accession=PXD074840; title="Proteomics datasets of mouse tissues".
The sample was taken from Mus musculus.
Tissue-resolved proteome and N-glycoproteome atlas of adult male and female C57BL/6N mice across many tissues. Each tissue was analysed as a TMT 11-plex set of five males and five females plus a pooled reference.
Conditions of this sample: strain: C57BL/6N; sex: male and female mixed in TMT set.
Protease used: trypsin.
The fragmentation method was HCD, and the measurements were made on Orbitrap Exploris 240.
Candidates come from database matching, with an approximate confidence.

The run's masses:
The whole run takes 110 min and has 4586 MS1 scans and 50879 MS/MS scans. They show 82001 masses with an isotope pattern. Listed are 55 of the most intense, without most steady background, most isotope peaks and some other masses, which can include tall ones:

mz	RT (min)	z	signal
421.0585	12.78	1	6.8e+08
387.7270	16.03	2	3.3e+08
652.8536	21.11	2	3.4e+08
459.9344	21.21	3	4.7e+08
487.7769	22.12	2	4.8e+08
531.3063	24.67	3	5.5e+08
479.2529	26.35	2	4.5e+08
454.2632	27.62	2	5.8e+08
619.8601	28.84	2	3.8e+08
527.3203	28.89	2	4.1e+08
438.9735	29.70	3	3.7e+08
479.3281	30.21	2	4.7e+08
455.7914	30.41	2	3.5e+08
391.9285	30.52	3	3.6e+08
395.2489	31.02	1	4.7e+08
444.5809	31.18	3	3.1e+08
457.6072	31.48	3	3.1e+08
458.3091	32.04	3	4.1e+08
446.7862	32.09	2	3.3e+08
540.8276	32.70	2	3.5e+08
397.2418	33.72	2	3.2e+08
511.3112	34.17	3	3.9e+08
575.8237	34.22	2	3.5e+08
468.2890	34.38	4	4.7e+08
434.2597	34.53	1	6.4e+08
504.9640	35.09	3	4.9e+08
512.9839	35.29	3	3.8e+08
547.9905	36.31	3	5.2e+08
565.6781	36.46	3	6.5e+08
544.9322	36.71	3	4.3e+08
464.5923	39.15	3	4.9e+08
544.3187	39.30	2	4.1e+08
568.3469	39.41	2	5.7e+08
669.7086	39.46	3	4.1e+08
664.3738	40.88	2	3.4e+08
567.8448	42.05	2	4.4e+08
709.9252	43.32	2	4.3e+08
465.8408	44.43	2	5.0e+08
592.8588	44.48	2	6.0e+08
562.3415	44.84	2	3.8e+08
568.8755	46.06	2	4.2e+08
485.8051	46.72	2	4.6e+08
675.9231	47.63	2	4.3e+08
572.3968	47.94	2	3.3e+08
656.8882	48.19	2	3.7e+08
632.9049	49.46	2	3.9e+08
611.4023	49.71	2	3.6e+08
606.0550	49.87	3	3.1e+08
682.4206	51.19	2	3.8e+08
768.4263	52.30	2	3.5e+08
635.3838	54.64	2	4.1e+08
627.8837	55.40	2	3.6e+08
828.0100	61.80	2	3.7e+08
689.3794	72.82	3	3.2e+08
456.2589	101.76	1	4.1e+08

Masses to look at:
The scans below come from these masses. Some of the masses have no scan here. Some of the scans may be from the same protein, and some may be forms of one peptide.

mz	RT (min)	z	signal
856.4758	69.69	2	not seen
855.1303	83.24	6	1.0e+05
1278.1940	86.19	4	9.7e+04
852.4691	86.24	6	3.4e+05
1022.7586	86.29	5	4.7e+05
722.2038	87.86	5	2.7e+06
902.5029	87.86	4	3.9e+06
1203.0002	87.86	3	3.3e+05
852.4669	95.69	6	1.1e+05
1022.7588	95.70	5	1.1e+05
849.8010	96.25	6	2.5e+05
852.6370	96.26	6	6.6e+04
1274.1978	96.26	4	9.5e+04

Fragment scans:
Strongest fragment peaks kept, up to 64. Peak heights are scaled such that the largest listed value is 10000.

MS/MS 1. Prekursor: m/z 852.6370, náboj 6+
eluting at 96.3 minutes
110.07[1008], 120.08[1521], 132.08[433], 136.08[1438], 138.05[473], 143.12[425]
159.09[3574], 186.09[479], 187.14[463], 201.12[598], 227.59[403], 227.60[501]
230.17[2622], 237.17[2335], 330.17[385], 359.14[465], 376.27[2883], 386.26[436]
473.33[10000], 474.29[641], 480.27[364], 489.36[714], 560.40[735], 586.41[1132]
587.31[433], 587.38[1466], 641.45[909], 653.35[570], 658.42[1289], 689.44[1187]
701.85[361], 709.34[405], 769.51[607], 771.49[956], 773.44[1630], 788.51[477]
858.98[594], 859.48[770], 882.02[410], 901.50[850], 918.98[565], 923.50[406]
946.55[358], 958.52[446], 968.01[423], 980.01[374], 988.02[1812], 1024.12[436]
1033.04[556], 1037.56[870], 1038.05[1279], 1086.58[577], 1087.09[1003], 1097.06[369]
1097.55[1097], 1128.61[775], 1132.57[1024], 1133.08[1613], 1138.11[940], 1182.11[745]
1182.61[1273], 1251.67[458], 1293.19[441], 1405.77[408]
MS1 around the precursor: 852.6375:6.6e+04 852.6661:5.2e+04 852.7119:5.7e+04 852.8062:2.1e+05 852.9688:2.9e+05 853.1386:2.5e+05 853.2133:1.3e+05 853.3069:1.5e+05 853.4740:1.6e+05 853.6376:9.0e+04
Possible sequences:
  [TMT6plex]-MLLADQGQSWK[TMT6plex]EEVVTIDTWM[Oxidation]QGLLK[TMT6plex]PTC[Carbamidomethyl]LYGQLPK[TMT6plex] with an M+1 precursor (confident, 98%)
Protein: Glutathione S-transferase P 1 (Gstp1, P19157) (or a close relative)
Fragment annotation: {"y1": 376.27, "y2": 473.33, "y2++": 237.17, "y3": 586.41, "y5": 771.49, "y10": 1405.77, "y11++": 882.02, "b2": 474.29, "b3": 587.38, "b4": 658.42, "b5": 773.44, "b6": 901.50, "b7": 958.52, "b8": 1086.58, "b11++": 858.98, "b12++": 923.50, "b13++": 988.02, "b14++": 1037.56, "b15++": 1087.09, "b18++": 1251.67, "b16-H2O++": 1128.61, "b19-H2O++": 1293.19, "int(QG)": 186.09, "int(VT)": 201.12, "int(TID)": 330.17, "int(PTC[Carbamidomethyl])": 359.14, "int(GLLK[TMT6plex])": 641.45, "Imm-Y": 136.08, "Imm-W": 159.09, "tag ion": 230.17, "b11++ isotope": 859.48, "b14++ isotope": 1038.05}

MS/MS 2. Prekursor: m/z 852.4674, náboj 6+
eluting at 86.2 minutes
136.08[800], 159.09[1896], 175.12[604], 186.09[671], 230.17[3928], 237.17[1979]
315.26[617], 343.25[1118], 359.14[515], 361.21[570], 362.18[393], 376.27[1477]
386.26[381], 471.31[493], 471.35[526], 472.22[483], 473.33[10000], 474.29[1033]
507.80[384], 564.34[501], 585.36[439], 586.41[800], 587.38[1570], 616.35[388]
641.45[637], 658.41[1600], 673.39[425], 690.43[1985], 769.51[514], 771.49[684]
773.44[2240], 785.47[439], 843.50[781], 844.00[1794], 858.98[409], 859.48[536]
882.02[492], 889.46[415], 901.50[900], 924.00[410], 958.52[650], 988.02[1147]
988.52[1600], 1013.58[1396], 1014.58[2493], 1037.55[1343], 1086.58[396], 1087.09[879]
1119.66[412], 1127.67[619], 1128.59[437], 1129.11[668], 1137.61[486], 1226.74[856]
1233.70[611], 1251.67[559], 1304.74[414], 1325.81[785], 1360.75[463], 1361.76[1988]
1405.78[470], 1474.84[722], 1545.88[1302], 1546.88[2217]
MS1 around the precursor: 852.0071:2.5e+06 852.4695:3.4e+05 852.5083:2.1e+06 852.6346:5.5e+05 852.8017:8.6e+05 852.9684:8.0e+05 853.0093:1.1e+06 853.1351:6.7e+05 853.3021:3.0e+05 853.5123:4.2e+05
Possible sequences:
  [TMT6plex]-MLLADQGQSWK[TMT6plex]EEVVTIDTWM[Oxidation]QGLLK[TMT6plex]PTC[Carbamidomethyl]LYGQLPK[TMT6plex] (confident, 98%)
Protein: Glutathione S-transferase P 1 (Gstp1, P19157) (or a close relative)
Fragment annotation: {"y1": 376.27, "y2": 473.33, "y2++": 237.17, "y3": 586.41, "y5": 771.49, "y10": 1405.78, "y11++": 882.02, "b1": 361.21, "b2": 474.29, "b3": 587.38, "b4": 658.41, "b5": 773.44, "b6": 901.50, "b7": 958.52, "b8": 1086.58, "b11++": 858.98, "b13++": 988.02, "b14++": 1037.55, "b15++": 1087.09, "b16++": 1137.61, "b18++": 1251.67, "b16-NH3++": 1129.11, "int(QG)": 186.09, "int(PTC[Carbamidomethyl])": 359.14, "int(LK[TMT6plex])": 471.35, "int(PTC[Carbamidomethyl]L)": 472.22, "int(K[TMT6plex]EE)": 616.35, "int(GLLK[TMT6plex])": 641.45, "int(WK[TMT6plex]E)": 673.39, "Imm-Y": 136.08, "Imm-W": 159.09, "tag ion": 230.17, "b11++ isotope": 859.48, "b13++ isotope": 988.52}

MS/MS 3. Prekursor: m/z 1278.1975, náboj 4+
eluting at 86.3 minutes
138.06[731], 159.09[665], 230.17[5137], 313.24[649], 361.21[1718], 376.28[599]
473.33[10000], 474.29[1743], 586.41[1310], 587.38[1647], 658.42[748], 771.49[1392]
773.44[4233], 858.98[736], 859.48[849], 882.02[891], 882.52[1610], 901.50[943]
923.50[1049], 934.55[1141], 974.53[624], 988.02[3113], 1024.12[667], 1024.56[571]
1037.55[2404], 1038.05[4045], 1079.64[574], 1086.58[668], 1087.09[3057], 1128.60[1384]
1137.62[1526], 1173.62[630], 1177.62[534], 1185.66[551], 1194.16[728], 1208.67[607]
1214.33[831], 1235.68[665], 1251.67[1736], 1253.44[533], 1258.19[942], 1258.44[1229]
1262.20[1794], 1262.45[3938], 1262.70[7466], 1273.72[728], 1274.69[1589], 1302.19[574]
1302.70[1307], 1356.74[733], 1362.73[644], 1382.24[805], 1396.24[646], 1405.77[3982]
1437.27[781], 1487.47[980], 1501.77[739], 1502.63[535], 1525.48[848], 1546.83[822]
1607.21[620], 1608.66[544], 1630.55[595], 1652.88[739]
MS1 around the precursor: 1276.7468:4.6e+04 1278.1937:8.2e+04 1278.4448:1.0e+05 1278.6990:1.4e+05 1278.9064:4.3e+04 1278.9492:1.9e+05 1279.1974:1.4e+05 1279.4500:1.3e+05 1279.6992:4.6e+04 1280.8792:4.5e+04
Same neutral mass as scan 2, at another charge and at about the same time. Shared peaks include scan 2's b16++, b18++, y1, y2, y3, y5, y10 and y11++.
Possible sequences:
  [TMT6plex]-MLLADQGQSWK[TMT6plex]EEVVTIDTWM[Oxidation]QGLLK[TMT6plex]PTC[Carbamidomethyl]LYGQLPK[TMT6plex] (confident, 98%)
Protein: Glutathione S-transferase P 1 (Gstp1, P19157) (or a close relative)
Fragment annotation: {"y1": 376.28, "y2": 473.33, "y3": 586.41, "y5": 771.49, "y6": 934.55, "y10": 1405.77, "y11++": 882.02, "b1": 361.21, "b2": 474.29, "b3": 587.38, "b4": 658.42, "b5": 773.44, "b6": 901.50, "b8": 1086.58, "b9": 1173.62, "b11++": 858.98, "b12++": 923.50, "b13++": 988.02, "b14++": 1037.55, "b15++": 1087.09, "b16++": 1137.62, "b17++": 1194.16, "b18++": 1251.67, "b19++": 1302.19, "b26+++": 1235.68, "b16-H2O++": 1128.60, "p-CH4SO++++": 1262.20, "Imm-W": 159.09, "tag ion": 230.17, "b11++ isotope": 859.48, "y11++ isotope": 882.52, "b14++ isotope": 1038.05, "p-CH4SO++++ isotope": 1262.45, "p-CH4SO++++ 2nd isotope": 1262.70, "b19++ isotope": 1302.70}

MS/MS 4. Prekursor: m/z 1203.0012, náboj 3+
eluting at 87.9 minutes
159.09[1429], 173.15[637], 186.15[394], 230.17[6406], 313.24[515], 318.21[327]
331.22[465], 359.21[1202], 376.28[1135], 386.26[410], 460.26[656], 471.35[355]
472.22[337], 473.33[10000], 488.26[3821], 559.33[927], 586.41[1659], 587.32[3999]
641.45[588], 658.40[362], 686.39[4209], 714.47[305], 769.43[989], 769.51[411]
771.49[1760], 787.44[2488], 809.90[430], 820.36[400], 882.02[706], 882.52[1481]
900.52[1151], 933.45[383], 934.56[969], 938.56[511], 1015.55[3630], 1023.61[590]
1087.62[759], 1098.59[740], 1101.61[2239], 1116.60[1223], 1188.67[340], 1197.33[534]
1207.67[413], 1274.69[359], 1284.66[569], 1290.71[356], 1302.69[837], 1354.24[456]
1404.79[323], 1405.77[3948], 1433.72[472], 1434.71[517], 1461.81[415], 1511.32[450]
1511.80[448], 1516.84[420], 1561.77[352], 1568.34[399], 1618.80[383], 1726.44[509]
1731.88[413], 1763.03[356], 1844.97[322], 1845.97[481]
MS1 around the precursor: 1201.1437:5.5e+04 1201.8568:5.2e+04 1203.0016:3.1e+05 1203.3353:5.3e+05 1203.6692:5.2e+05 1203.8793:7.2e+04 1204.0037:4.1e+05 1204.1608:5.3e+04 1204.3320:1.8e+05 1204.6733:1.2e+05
Against scan 2, the neutral mass is about 1502.78 Da lighter. Recurring here: that scan's y1, y2, y3, y5, y10 and y11++.
Possible sequences:
  [TMT6plex]-EEVVTIDTWMQGLLK[TMT6plex]PTC[Carbamidomethyl]LYGQLPK[TMT6plex] (confident, 99%)
Protein: Glutathione S-transferase P 1 (Gstp1, P19157) (or a close relative)
Fragment annotation: {"y1": 376.28, "y2": 473.33, "y3": 586.41, "y4": 714.47, "y5": 771.49, "y6": 934.56, "y8": 1207.67, "y10": 1405.77, "y11": 1763.03, "y11++": 882.02, "y12++": 938.56, "y14++": 1023.61, "y19++": 1354.24, "b1": 359.21, "b2": 488.26, "b3": 587.32, "b4": 686.39, "b5": 787.44, "b6": 900.52, "b7": 1015.55, "b8": 1116.60, "b9": 1302.69, "b10": 1433.72, "b11": 1561.77, "b12": 1618.80, "b13": 1731.88, "b14": 1844.97, "b15++": 1101.61, "y9-H2O": 1290.71, "b5-H2O": 769.43, "b6-H2O": 882.52, "b8-H2O": 1098.59, "b9-H2O": 1284.66, "a1": 331.22, "a2": 460.26, "a3": 559.33, "a4": 658.40, "a9": 1274.69, "p-NH3+++": 1197.33, "int(LK[TMT6plex])": 471.35, "int(PTC[Carbamidomethyl]L)": 472.22, "int(GLLK[TMT6plex])": 641.45, "Imm-W": 159.09, "tag ion": 230.17, "b10 isotope": 1434.71, "b14 isotope": 1845.97}

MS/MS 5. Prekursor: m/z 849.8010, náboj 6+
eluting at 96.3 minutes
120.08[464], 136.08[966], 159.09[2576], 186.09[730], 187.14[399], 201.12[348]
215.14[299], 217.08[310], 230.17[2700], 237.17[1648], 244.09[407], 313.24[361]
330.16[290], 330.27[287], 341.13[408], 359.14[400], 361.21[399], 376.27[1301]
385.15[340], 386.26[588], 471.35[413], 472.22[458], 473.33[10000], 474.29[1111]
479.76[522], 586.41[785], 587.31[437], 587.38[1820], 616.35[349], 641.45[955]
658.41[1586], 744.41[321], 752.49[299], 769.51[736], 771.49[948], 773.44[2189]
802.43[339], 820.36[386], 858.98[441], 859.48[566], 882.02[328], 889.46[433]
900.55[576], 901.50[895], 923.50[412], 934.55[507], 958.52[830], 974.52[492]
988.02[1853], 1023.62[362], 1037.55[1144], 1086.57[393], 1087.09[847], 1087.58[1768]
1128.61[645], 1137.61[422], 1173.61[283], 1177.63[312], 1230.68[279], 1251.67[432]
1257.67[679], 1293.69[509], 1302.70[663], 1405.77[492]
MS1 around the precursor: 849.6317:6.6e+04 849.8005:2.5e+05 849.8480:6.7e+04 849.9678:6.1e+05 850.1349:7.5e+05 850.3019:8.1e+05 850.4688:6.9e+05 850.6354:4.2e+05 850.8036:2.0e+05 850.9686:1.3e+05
Relative to scan 2, this peptide measures about 16.00 Da lighter. The peaks in common include that scan's b18++, y1, y2, y2++, y3, y5, y10 and y11++.
Possible sequences:
  [TMT6plex]-MLLADQGQSWK[TMT6plex]EEVVTIDTWMQGLLK[TMT6plex]PTC[Carbamidomethyl]LYGQLPK[TMT6plex] (confident, 99%)
Protein: Glutathione S-transferase P 1 (Gstp1, P19157) (or a close relative)
Fragment annotation: {"y1": 376.27, "y2": 473.33, "y2++": 237.17, "y3": 586.41, "y5": 771.49, "y6": 934.55, "y10": 1405.77, "y11++": 882.02, "b1": 361.21, "b2": 474.29, "b3": 587.38, "b4": 658.41, "b5": 773.44, "b6": 901.50, "b7": 958.52, "b9": 1173.61, "b11++": 858.98, "b12++": 923.50, "b13++": 988.02, "b14++": 1037.55, "b15++": 1087.09, "b16++": 1137.61, "b18++": 1251.67, "b16-H2O++": 1128.61, "b19-NH3++": 1293.69, "int(QG)": 186.09, "int(TI-CO)": 187.14, "int(VT)": 201.12, "int(TI)": 215.14, "int(DT)": 217.08, "int(DQ)": 244.09, "int(TID)": 330.16, "int(PTC[Carbamidomethyl]-H2O)": 341.13, "int(PTC[Carbamidomethyl])": 359.14, "int(LK[TMT6plex])": 471.35, "int(PTC[Carbamidomethyl]L)": 472.22, "int(K[TMT6plex]EE)": 616.35, "int(GLLK[TMT6plex])": 641.45, "int(WK[TMT6plex]EE)": 802.43, "Imm-Y": 136.08, "Imm-W": 159.09, "tag ion": 230.17, "b11++ isotope": 859.48, "b15++ isotope": 1087.58}

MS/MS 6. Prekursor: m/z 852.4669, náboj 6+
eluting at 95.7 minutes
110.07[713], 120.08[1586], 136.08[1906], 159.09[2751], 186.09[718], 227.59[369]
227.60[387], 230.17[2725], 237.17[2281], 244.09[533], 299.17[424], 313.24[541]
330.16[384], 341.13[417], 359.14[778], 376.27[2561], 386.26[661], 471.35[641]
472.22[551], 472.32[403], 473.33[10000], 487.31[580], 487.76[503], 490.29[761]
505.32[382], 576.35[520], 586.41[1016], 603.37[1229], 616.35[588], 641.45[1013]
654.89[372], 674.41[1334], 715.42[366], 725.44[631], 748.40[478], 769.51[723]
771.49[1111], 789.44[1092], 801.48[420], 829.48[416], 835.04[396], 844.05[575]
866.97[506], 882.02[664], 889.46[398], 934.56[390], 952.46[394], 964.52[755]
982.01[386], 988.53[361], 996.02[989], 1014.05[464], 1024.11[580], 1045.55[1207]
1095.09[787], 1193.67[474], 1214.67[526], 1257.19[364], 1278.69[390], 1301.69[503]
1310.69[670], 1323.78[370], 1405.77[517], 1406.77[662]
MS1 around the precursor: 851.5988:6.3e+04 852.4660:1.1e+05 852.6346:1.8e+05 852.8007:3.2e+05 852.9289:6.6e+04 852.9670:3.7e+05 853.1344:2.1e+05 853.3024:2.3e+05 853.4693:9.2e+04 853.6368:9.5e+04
The same precursor as scan 2, but 9 min later. A modification may sit on another residue here, which would move the fragments between the two sites. The peaks in common include scan 2's y1, y2, y2++, y3, y5, y10 and y11++.
Possible sequences:
  [TMT6plex]-M[Oxidation]LLADQGQSWK[TMT6plex]EEVVTIDTWMQGLLK[TMT6plex]PTC[Carbamidomethyl]LYGQLPK[TMT6plex] (fairly confident, 90%)
Protein: Glutathione S-transferase P 1 (Gstp1, P19157) (or a close relative)
Fragment annotation: {"y1": 376.27, "y2": 473.33, "y2++": 237.17, "y3": 586.41, "y5": 771.49, "y6": 934.56, "y10": 1405.77, "y11++": 882.02, "b2": 490.29, "b3": 603.37, "b4": 674.41, "b5": 789.44, "b11++": 866.97, "b13++": 996.02, "b14++": 1045.55, "b15++": 1095.09, "b28+++": 1301.69, "b5-CH4SO": 725.44, "int(QG)": 186.09, "int(DQ)": 244.09, "int(QGL)": 299.17, "int(TID)": 330.16, "int(PTC[Carbamidomethyl]-H2O)": 341.13, "int(PTC[Carbamidomethyl])": 359.14, "int(LK[TMT6plex])": 471.35, "int(PTC[Carbamidomethyl]L)": 472.22, "int(K[TMT6plex]E)": 487.31, "int(K[TMT6plex]EE)": 616.35, "int(GLLK[TMT6plex])": 641.45, "int(K[TMT6plex]EEV)": 715.42, "Imm-Y": 136.08, "Imm-W": 159.09, "tag ion": 230.17, "y10 isotope": 1406.77}

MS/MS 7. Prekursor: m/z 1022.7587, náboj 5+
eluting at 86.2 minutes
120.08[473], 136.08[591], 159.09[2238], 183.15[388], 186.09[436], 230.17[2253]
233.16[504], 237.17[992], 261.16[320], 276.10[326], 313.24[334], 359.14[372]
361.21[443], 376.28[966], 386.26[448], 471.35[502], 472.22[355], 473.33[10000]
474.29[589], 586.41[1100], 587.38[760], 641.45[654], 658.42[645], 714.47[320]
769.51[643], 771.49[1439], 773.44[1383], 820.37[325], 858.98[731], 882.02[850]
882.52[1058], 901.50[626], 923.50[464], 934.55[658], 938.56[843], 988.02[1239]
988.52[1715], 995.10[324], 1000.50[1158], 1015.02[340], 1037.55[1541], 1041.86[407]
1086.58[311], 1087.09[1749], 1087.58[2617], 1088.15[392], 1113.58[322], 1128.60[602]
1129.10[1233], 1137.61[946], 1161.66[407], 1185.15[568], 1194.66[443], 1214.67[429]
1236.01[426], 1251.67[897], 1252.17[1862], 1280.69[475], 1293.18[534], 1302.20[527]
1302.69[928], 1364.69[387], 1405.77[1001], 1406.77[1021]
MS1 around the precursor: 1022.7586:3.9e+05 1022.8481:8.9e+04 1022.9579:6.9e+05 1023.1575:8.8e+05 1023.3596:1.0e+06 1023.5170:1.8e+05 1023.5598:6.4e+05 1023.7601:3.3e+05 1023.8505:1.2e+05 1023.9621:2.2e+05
The same neutral mass as scan 6, in a different charge state, but 10 min earlier. A modification may sit on another residue here, which would move the fragments between the two sites. Recurring here: scan 6's y1, y2, y2++, y3, y5, y6, y10 and y11++.
Possible sequences:
  [TMT6plex]-MLLADQGQSWK[TMT6plex]EEVVTIDTWM[Oxidation]QGLLK[TMT6plex]PTC[Carbamidomethyl]LYGQLPK[TMT6plex] (confident, 98%)
Protein: Glutathione S-transferase P 1 (Gstp1, P19157) (or a close relative)
Fragment annotation: {"y1": 376.28, "y2": 473.33, "y2++": 237.17, "y3": 586.41, "y4": 714.47, "y5": 771.49, "y6": 934.55, "y10": 1405.77, "y11++": 882.02, "y12++": 938.56, "y13++": 995.10, "b1": 361.21, "b2": 474.29, "b3": 587.38, "b4": 658.42, "b5": 773.44, "b6": 901.50, "b8": 1086.58, "b11++": 858.98, "b12++": 923.50, "b13++": 988.02, "b14++": 1037.55, "b15++": 1087.09, "b16++": 1137.61, "b18++": 1251.67, "b19++": 1302.20, "b16-H2O++": 1128.60, "b16-NH3++": 1129.10, "b17-H2O++": 1185.15, "b19-H2O++": 1293.18, "int(QG)": 186.09, "int(M[Oxidation]Q)": 276.10, "int(PTC[Carbamidomethyl])": 359.14, "int(LK[TMT6plex])": 471.35, "int(PTC[Carbamidomethyl]L)": 472.22, "int(GLLK[TMT6plex])": 641.45, "Imm-Y": 136.08, "Imm-W": 159.09, "tag ion": 230.17, "y11++ isotope": 882.52, "b13++ isotope": 988.52, "b15++ isotope": 1087.58, "b18++ isotope": 1252.17, "b19++ isotope": 1302.69, "y10 isotope": 1406.77}

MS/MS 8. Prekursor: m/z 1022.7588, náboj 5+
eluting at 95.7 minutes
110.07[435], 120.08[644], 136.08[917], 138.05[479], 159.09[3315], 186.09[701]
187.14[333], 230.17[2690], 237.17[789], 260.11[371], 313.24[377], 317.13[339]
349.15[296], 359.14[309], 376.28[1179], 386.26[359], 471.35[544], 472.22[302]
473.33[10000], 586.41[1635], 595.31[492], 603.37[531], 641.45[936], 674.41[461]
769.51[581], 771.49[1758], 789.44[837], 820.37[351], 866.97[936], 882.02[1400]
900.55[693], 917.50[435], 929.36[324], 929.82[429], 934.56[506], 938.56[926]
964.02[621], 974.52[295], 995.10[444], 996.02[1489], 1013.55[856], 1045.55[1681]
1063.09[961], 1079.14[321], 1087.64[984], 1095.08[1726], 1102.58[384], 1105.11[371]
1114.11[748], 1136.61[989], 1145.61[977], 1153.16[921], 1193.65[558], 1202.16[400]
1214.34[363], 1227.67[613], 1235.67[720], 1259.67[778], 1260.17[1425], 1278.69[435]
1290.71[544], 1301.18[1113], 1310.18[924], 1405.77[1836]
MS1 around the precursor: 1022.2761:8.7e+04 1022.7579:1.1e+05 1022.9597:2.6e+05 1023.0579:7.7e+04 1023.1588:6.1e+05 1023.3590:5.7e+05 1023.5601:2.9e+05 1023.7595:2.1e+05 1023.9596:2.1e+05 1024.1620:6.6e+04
The same neutral mass as scan 6, at another charge and at about the same time. Recurring here: that scan's y1, y2, y2++, y3, y5, y6, y10 and y11++.
Possible sequences:
  [TMT6plex]-M[Oxidation]LLADQGQSWK[TMT6plex]EEVVTIDTWMQGLLK[TMT6plex]PTC[Carbamidomethyl]LYGQLPK[TMT6plex] (confident, 99%)
Protein: Glutathione S-transferase P 1 (Gstp1, P19157) (or a close relative)
Fragment annotation: {"y1": 376.28, "y2": 473.33, "y2++": 237.17, "y3": 586.41, "y5": 771.49, "y6": 934.56, "y10": 1405.77, "y11++": 882.02, "y12++": 938.56, "y13++": 995.10, "y15++": 1087.64, "y16++": 1153.16, "b3": 603.37, "b4": 674.41, "b5": 789.44, "b6": 917.50, "b7": 974.52, "b8": 1102.58, "b11++": 866.97, "b13++": 996.02, "b14++": 1045.55, "b15++": 1095.08, "b16++": 1145.61, "b17++": 1202.16, "b18++": 1259.67, "b19++": 1310.18, "b26+++": 1235.67, "y9-H2O": 1290.71, "y15-NH3++": 1079.14, "b16-H2O++": 1136.61, "b19-H2O++": 1301.18, "int(QG)": 186.09, "int(MQ)": 260.11, "int(MQG)": 317.13, "int(YGQ)": 349.15, "int(PTC[Carbamidomethyl])": 359.14, "int(LK[TMT6plex])": 471.35, "int(PTC[Carbamidomethyl]L)": 472.22, "int(GLLK[TMT6plex])": 641.45, "Imm-Y": 136.08, "Imm-W": 159.09, "tag ion": 230.17, "b18++ isotope": 1260.17}

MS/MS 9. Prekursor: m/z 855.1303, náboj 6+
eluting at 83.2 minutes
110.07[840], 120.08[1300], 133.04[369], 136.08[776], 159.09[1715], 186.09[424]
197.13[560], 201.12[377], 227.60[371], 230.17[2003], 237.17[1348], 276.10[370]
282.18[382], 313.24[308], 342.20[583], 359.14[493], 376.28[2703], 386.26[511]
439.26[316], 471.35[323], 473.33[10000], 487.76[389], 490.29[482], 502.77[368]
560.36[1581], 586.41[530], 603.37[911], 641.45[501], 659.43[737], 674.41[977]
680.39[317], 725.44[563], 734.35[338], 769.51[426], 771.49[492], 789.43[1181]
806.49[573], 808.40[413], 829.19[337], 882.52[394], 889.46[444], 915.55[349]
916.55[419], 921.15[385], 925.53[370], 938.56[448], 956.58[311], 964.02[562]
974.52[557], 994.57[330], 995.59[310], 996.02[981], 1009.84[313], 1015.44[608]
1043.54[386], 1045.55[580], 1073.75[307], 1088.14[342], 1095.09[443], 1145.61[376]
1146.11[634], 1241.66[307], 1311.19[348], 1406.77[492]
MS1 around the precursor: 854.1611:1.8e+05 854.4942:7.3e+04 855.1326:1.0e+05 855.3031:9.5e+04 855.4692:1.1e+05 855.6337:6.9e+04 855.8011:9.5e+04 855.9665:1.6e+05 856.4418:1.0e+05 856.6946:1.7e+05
Against scan 3, this peptide measures about 15.98 Da heavier. The peaks in common include scan 3's y1, y2, y3 and y5. Moved by the same mass, divided by the ion's charge: scan 3's b5 to 789.43, b13++ to 996.02, b14++ to 1045.55, b15++ to 1095.09, b16++ to 1145.61.
Possible sequences:
  [TMT6plex]-M[Oxidation]LLADQGQSWK[TMT6plex]EEVVTIDTWM[Oxidation]QGLLK[TMT6plex]PTC[Carbamidomethyl]LYGQLPK[TMT6plex] (fairly confident, 90%)
Protein: Glutathione S-transferase P 1 (Gstp1, P19157) (or a close relative)
Fragment annotation: {"y1": 376.28, "y2": 473.33, "y2++": 237.17, "y3": 586.41, "y5": 771.49, "y12++": 938.56, "b2": 490.29, "b3": 603.37, "b4": 674.41, "b5": 789.43, "b7": 974.52, "b13++": 996.02, "b14++": 1045.55, "b15++": 1095.09, "b16++": 1145.61, "b5-CH4SO": 725.44, "int(QG)": 186.09, "int(VT)": 201.12, "int(M[Oxidation]Q)": 276.10, "int(PTC[Carbamidomethyl])": 359.14, "int(LK[TMT6plex])": 471.35, "int(GLLK[TMT6plex])": 641.45, "Imm-C(cam)": 133.04, "Imm-Y": 136.08, "Imm-W": 159.09, "tag ion": 230.17, "b16++ isotope": 1146.11}

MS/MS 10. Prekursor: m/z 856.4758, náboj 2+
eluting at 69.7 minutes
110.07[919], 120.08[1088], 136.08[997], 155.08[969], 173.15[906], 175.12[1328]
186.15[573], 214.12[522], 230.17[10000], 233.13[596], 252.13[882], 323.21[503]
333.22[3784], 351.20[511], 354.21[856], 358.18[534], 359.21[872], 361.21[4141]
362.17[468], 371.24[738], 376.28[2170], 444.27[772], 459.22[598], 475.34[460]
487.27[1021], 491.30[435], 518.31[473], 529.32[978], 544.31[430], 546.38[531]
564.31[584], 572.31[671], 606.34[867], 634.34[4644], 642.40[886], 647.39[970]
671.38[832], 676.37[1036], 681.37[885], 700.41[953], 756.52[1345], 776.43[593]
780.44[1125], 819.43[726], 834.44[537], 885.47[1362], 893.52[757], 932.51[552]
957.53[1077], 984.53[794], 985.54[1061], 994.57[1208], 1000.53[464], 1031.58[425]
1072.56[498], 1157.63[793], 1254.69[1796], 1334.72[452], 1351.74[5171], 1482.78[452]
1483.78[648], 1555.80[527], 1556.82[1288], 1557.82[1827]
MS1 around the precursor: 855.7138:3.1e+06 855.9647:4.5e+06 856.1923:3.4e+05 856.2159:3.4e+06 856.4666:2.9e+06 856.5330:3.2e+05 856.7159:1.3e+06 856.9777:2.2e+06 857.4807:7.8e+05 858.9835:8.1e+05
Possible sequences:
  [TMT6plex]-MPPYTIVYFPVR (confident, 99%)
Protein: Glutathione S-transferase P 1 (Gstp1, P19157)
Fragment annotation: {"y1": 175.12, "y3": 371.24, "y4": 518.31, "y5": 681.37, "y6": 780.44, "y7": 893.52, "y8": 994.57, "y9": 1157.63, "y10": 1254.69, "y11": 1351.74, "y11++": 676.37, "b1": 361.21, "b5": 819.43, "b6": 932.51, "b7": 1031.58, "y3-NH3": 354.21, "y11-NH3": 1334.72, "a1": 333.22, "int(PPY)": 358.18, "int(PYT)": 362.17, "int(PPYT)": 459.22, "int(PPYTI)": 572.31, "int(PPYTIV)": 671.38, "Imm-F": 120.08, "Imm-Y": 136.08, "tag ion": 230.17}
Probable second peptide in the scan: [TMT6plex]-ELGIWEPLAVK[TMT6plex], 2+, precursor 857.02. Ions: y1 376.28, y2 475.34, b3 529.32, y3 546.38, b4 642.40, y5 756.52, b6 957.53

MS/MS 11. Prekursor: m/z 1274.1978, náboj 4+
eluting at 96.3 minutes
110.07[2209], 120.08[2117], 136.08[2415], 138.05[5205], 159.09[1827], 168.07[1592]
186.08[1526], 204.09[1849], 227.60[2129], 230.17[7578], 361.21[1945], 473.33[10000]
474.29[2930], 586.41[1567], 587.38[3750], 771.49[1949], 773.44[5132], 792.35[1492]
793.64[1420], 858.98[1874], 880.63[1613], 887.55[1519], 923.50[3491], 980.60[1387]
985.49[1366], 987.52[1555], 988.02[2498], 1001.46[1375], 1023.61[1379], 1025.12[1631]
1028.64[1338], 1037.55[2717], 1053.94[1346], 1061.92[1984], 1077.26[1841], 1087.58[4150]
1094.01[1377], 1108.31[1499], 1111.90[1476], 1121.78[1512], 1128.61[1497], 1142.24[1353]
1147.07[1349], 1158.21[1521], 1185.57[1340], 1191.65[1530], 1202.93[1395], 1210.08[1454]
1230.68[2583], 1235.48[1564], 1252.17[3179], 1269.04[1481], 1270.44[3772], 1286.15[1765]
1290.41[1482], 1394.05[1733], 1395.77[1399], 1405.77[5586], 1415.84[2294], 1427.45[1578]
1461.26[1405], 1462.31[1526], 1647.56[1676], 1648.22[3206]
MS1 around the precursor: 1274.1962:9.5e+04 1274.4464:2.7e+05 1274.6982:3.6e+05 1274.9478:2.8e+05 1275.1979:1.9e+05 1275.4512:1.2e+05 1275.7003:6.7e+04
The same neutral mass as scan 5, at another charge and at about the same time. The peaks in common include that scan's b11++, b12++, b13++, b14++, y2, y3, y5 and y10.
Possible sequences:
  [TMT6plex]-MLLADQGQSWK[TMT6plex]EEVVTIDTWMQGLLK[TMT6plex]PTC[Carbamidomethyl]LYGQLPK[TMT6plex] (fairly confident, 90%)
Protein: Glutathione S-transferase P 1 (Gstp1, P19157) (or a close relative)
Fragment annotation: {"y2": 473.33, "y3": 586.41, "y5": 771.49, "y10": 1405.77, "y14++": 1023.61, "b1": 361.21, "b2": 474.29, "b3": 587.38, "b5": 773.44, "b11++": 858.98, "b12++": 923.50, "b13++": 988.02, "b14++": 1037.55, "b16-H2O++": 1128.61, "Imm-Y": 136.08, "Imm-W": 159.09, "tag ion": 230.17}

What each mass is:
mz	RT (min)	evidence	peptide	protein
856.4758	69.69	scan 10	[TMT6plex]-MPPYTIVYFPVR	Gstp1
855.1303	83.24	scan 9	[TMT6plex]-M[Oxidation]LLADQGQSWK[TMT6plex]EEVVTIDTWM[Oxidation]QGLLK[TMT6plex]PTC[Carbamidomethyl]LYGQLPK[TMT6plex]	Gstp1 (or a close relative)
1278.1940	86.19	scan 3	[TMT6plex]-MLLADQGQSWK[TMT6plex]EEVVTIDTWM[Oxidation]QGLLK[TMT6plex]PTC[Carbamidomethyl]LYGQLPK[TMT6plex]	Gstp1 (or a close relative)
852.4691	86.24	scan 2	[TMT6plex]-MLLADQGQSWK[TMT6plex]EEVVTIDTWM[Oxidation]QGLLK[TMT6plex]PTC[Carbamidomethyl]LYGQLPK[TMT6plex]	Gstp1 (or a close relative)
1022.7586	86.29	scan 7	[TMT6plex]-MLLADQGQSWK[TMT6plex]EEVVTIDTWM[Oxidation]QGLLK[TMT6plex]PTC[Carbamidomethyl]LYGQLPK[TMT6plex]	Gstp1 (or a close relative)
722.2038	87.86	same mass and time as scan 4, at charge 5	[TMT6plex]-EEVVTIDTWMQGLLK[TMT6plex]PTC[Carbamidomethyl]LYGQLPK[TMT6plex]	Gstp1 (or a close relative)
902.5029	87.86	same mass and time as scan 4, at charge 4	[TMT6plex]-EEVVTIDTWMQGLLK[TMT6plex]PTC[Carbamidomethyl]LYGQLPK[TMT6plex]	Gstp1 (or a close relative)
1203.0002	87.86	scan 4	[TMT6plex]-EEVVTIDTWMQGLLK[TMT6plex]PTC[Carbamidomethyl]LYGQLPK[TMT6plex]	Gstp1 (or a close relative)
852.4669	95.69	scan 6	[TMT6plex]-M[Oxidation]LLADQGQSWK[TMT6plex]EEVVTIDTWMQGLLK[TMT6plex]PTC[Carbamidomethyl]LYGQLPK[TMT6plex]	Gstp1 (or a close relative)
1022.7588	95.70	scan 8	[TMT6plex]-M[Oxidation]LLADQGQSWK[TMT6plex]EEVVTIDTWMQGLLK[TMT6plex]PTC[Carbamidomethyl]LYGQLPK[TMT6plex]	Gstp1 (or a close relative)
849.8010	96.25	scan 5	[TMT6plex]-MLLADQGQSWK[TMT6plex]EEVVTIDTWMQGLLK[TMT6plex]PTC[Carbamidomethyl]LYGQLPK[TMT6plex]	Gstp1 (or a close relative)
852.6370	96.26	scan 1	[TMT6plex]-MLLADQGQSWK[TMT6plex]EEVVTIDTWM[Oxidation]QGLLK[TMT6plex]PTC[Carbamidomethyl]LYGQLPK[TMT6plex] with an M+1 precursor	Gstp1 (or a close relative)
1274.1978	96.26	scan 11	[TMT6plex]-MLLADQGQSWK[TMT6plex]EEVVTIDTWMQGLLK[TMT6plex]PTC[Carbamidomethyl]LYGQLPK[TMT6plex]	Gstp1 (or a close relative)

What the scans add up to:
- Scans 1, 2, 3, 4, 5, 6, 7, 8, 9, 10 and 11: 3 peptides of Glutathione S-transferase P 1 (Gstp1, P19157). These scans cover residues 1-12 and 20-55 of its 210 residues. 2 of the peptides could also come from a close relative.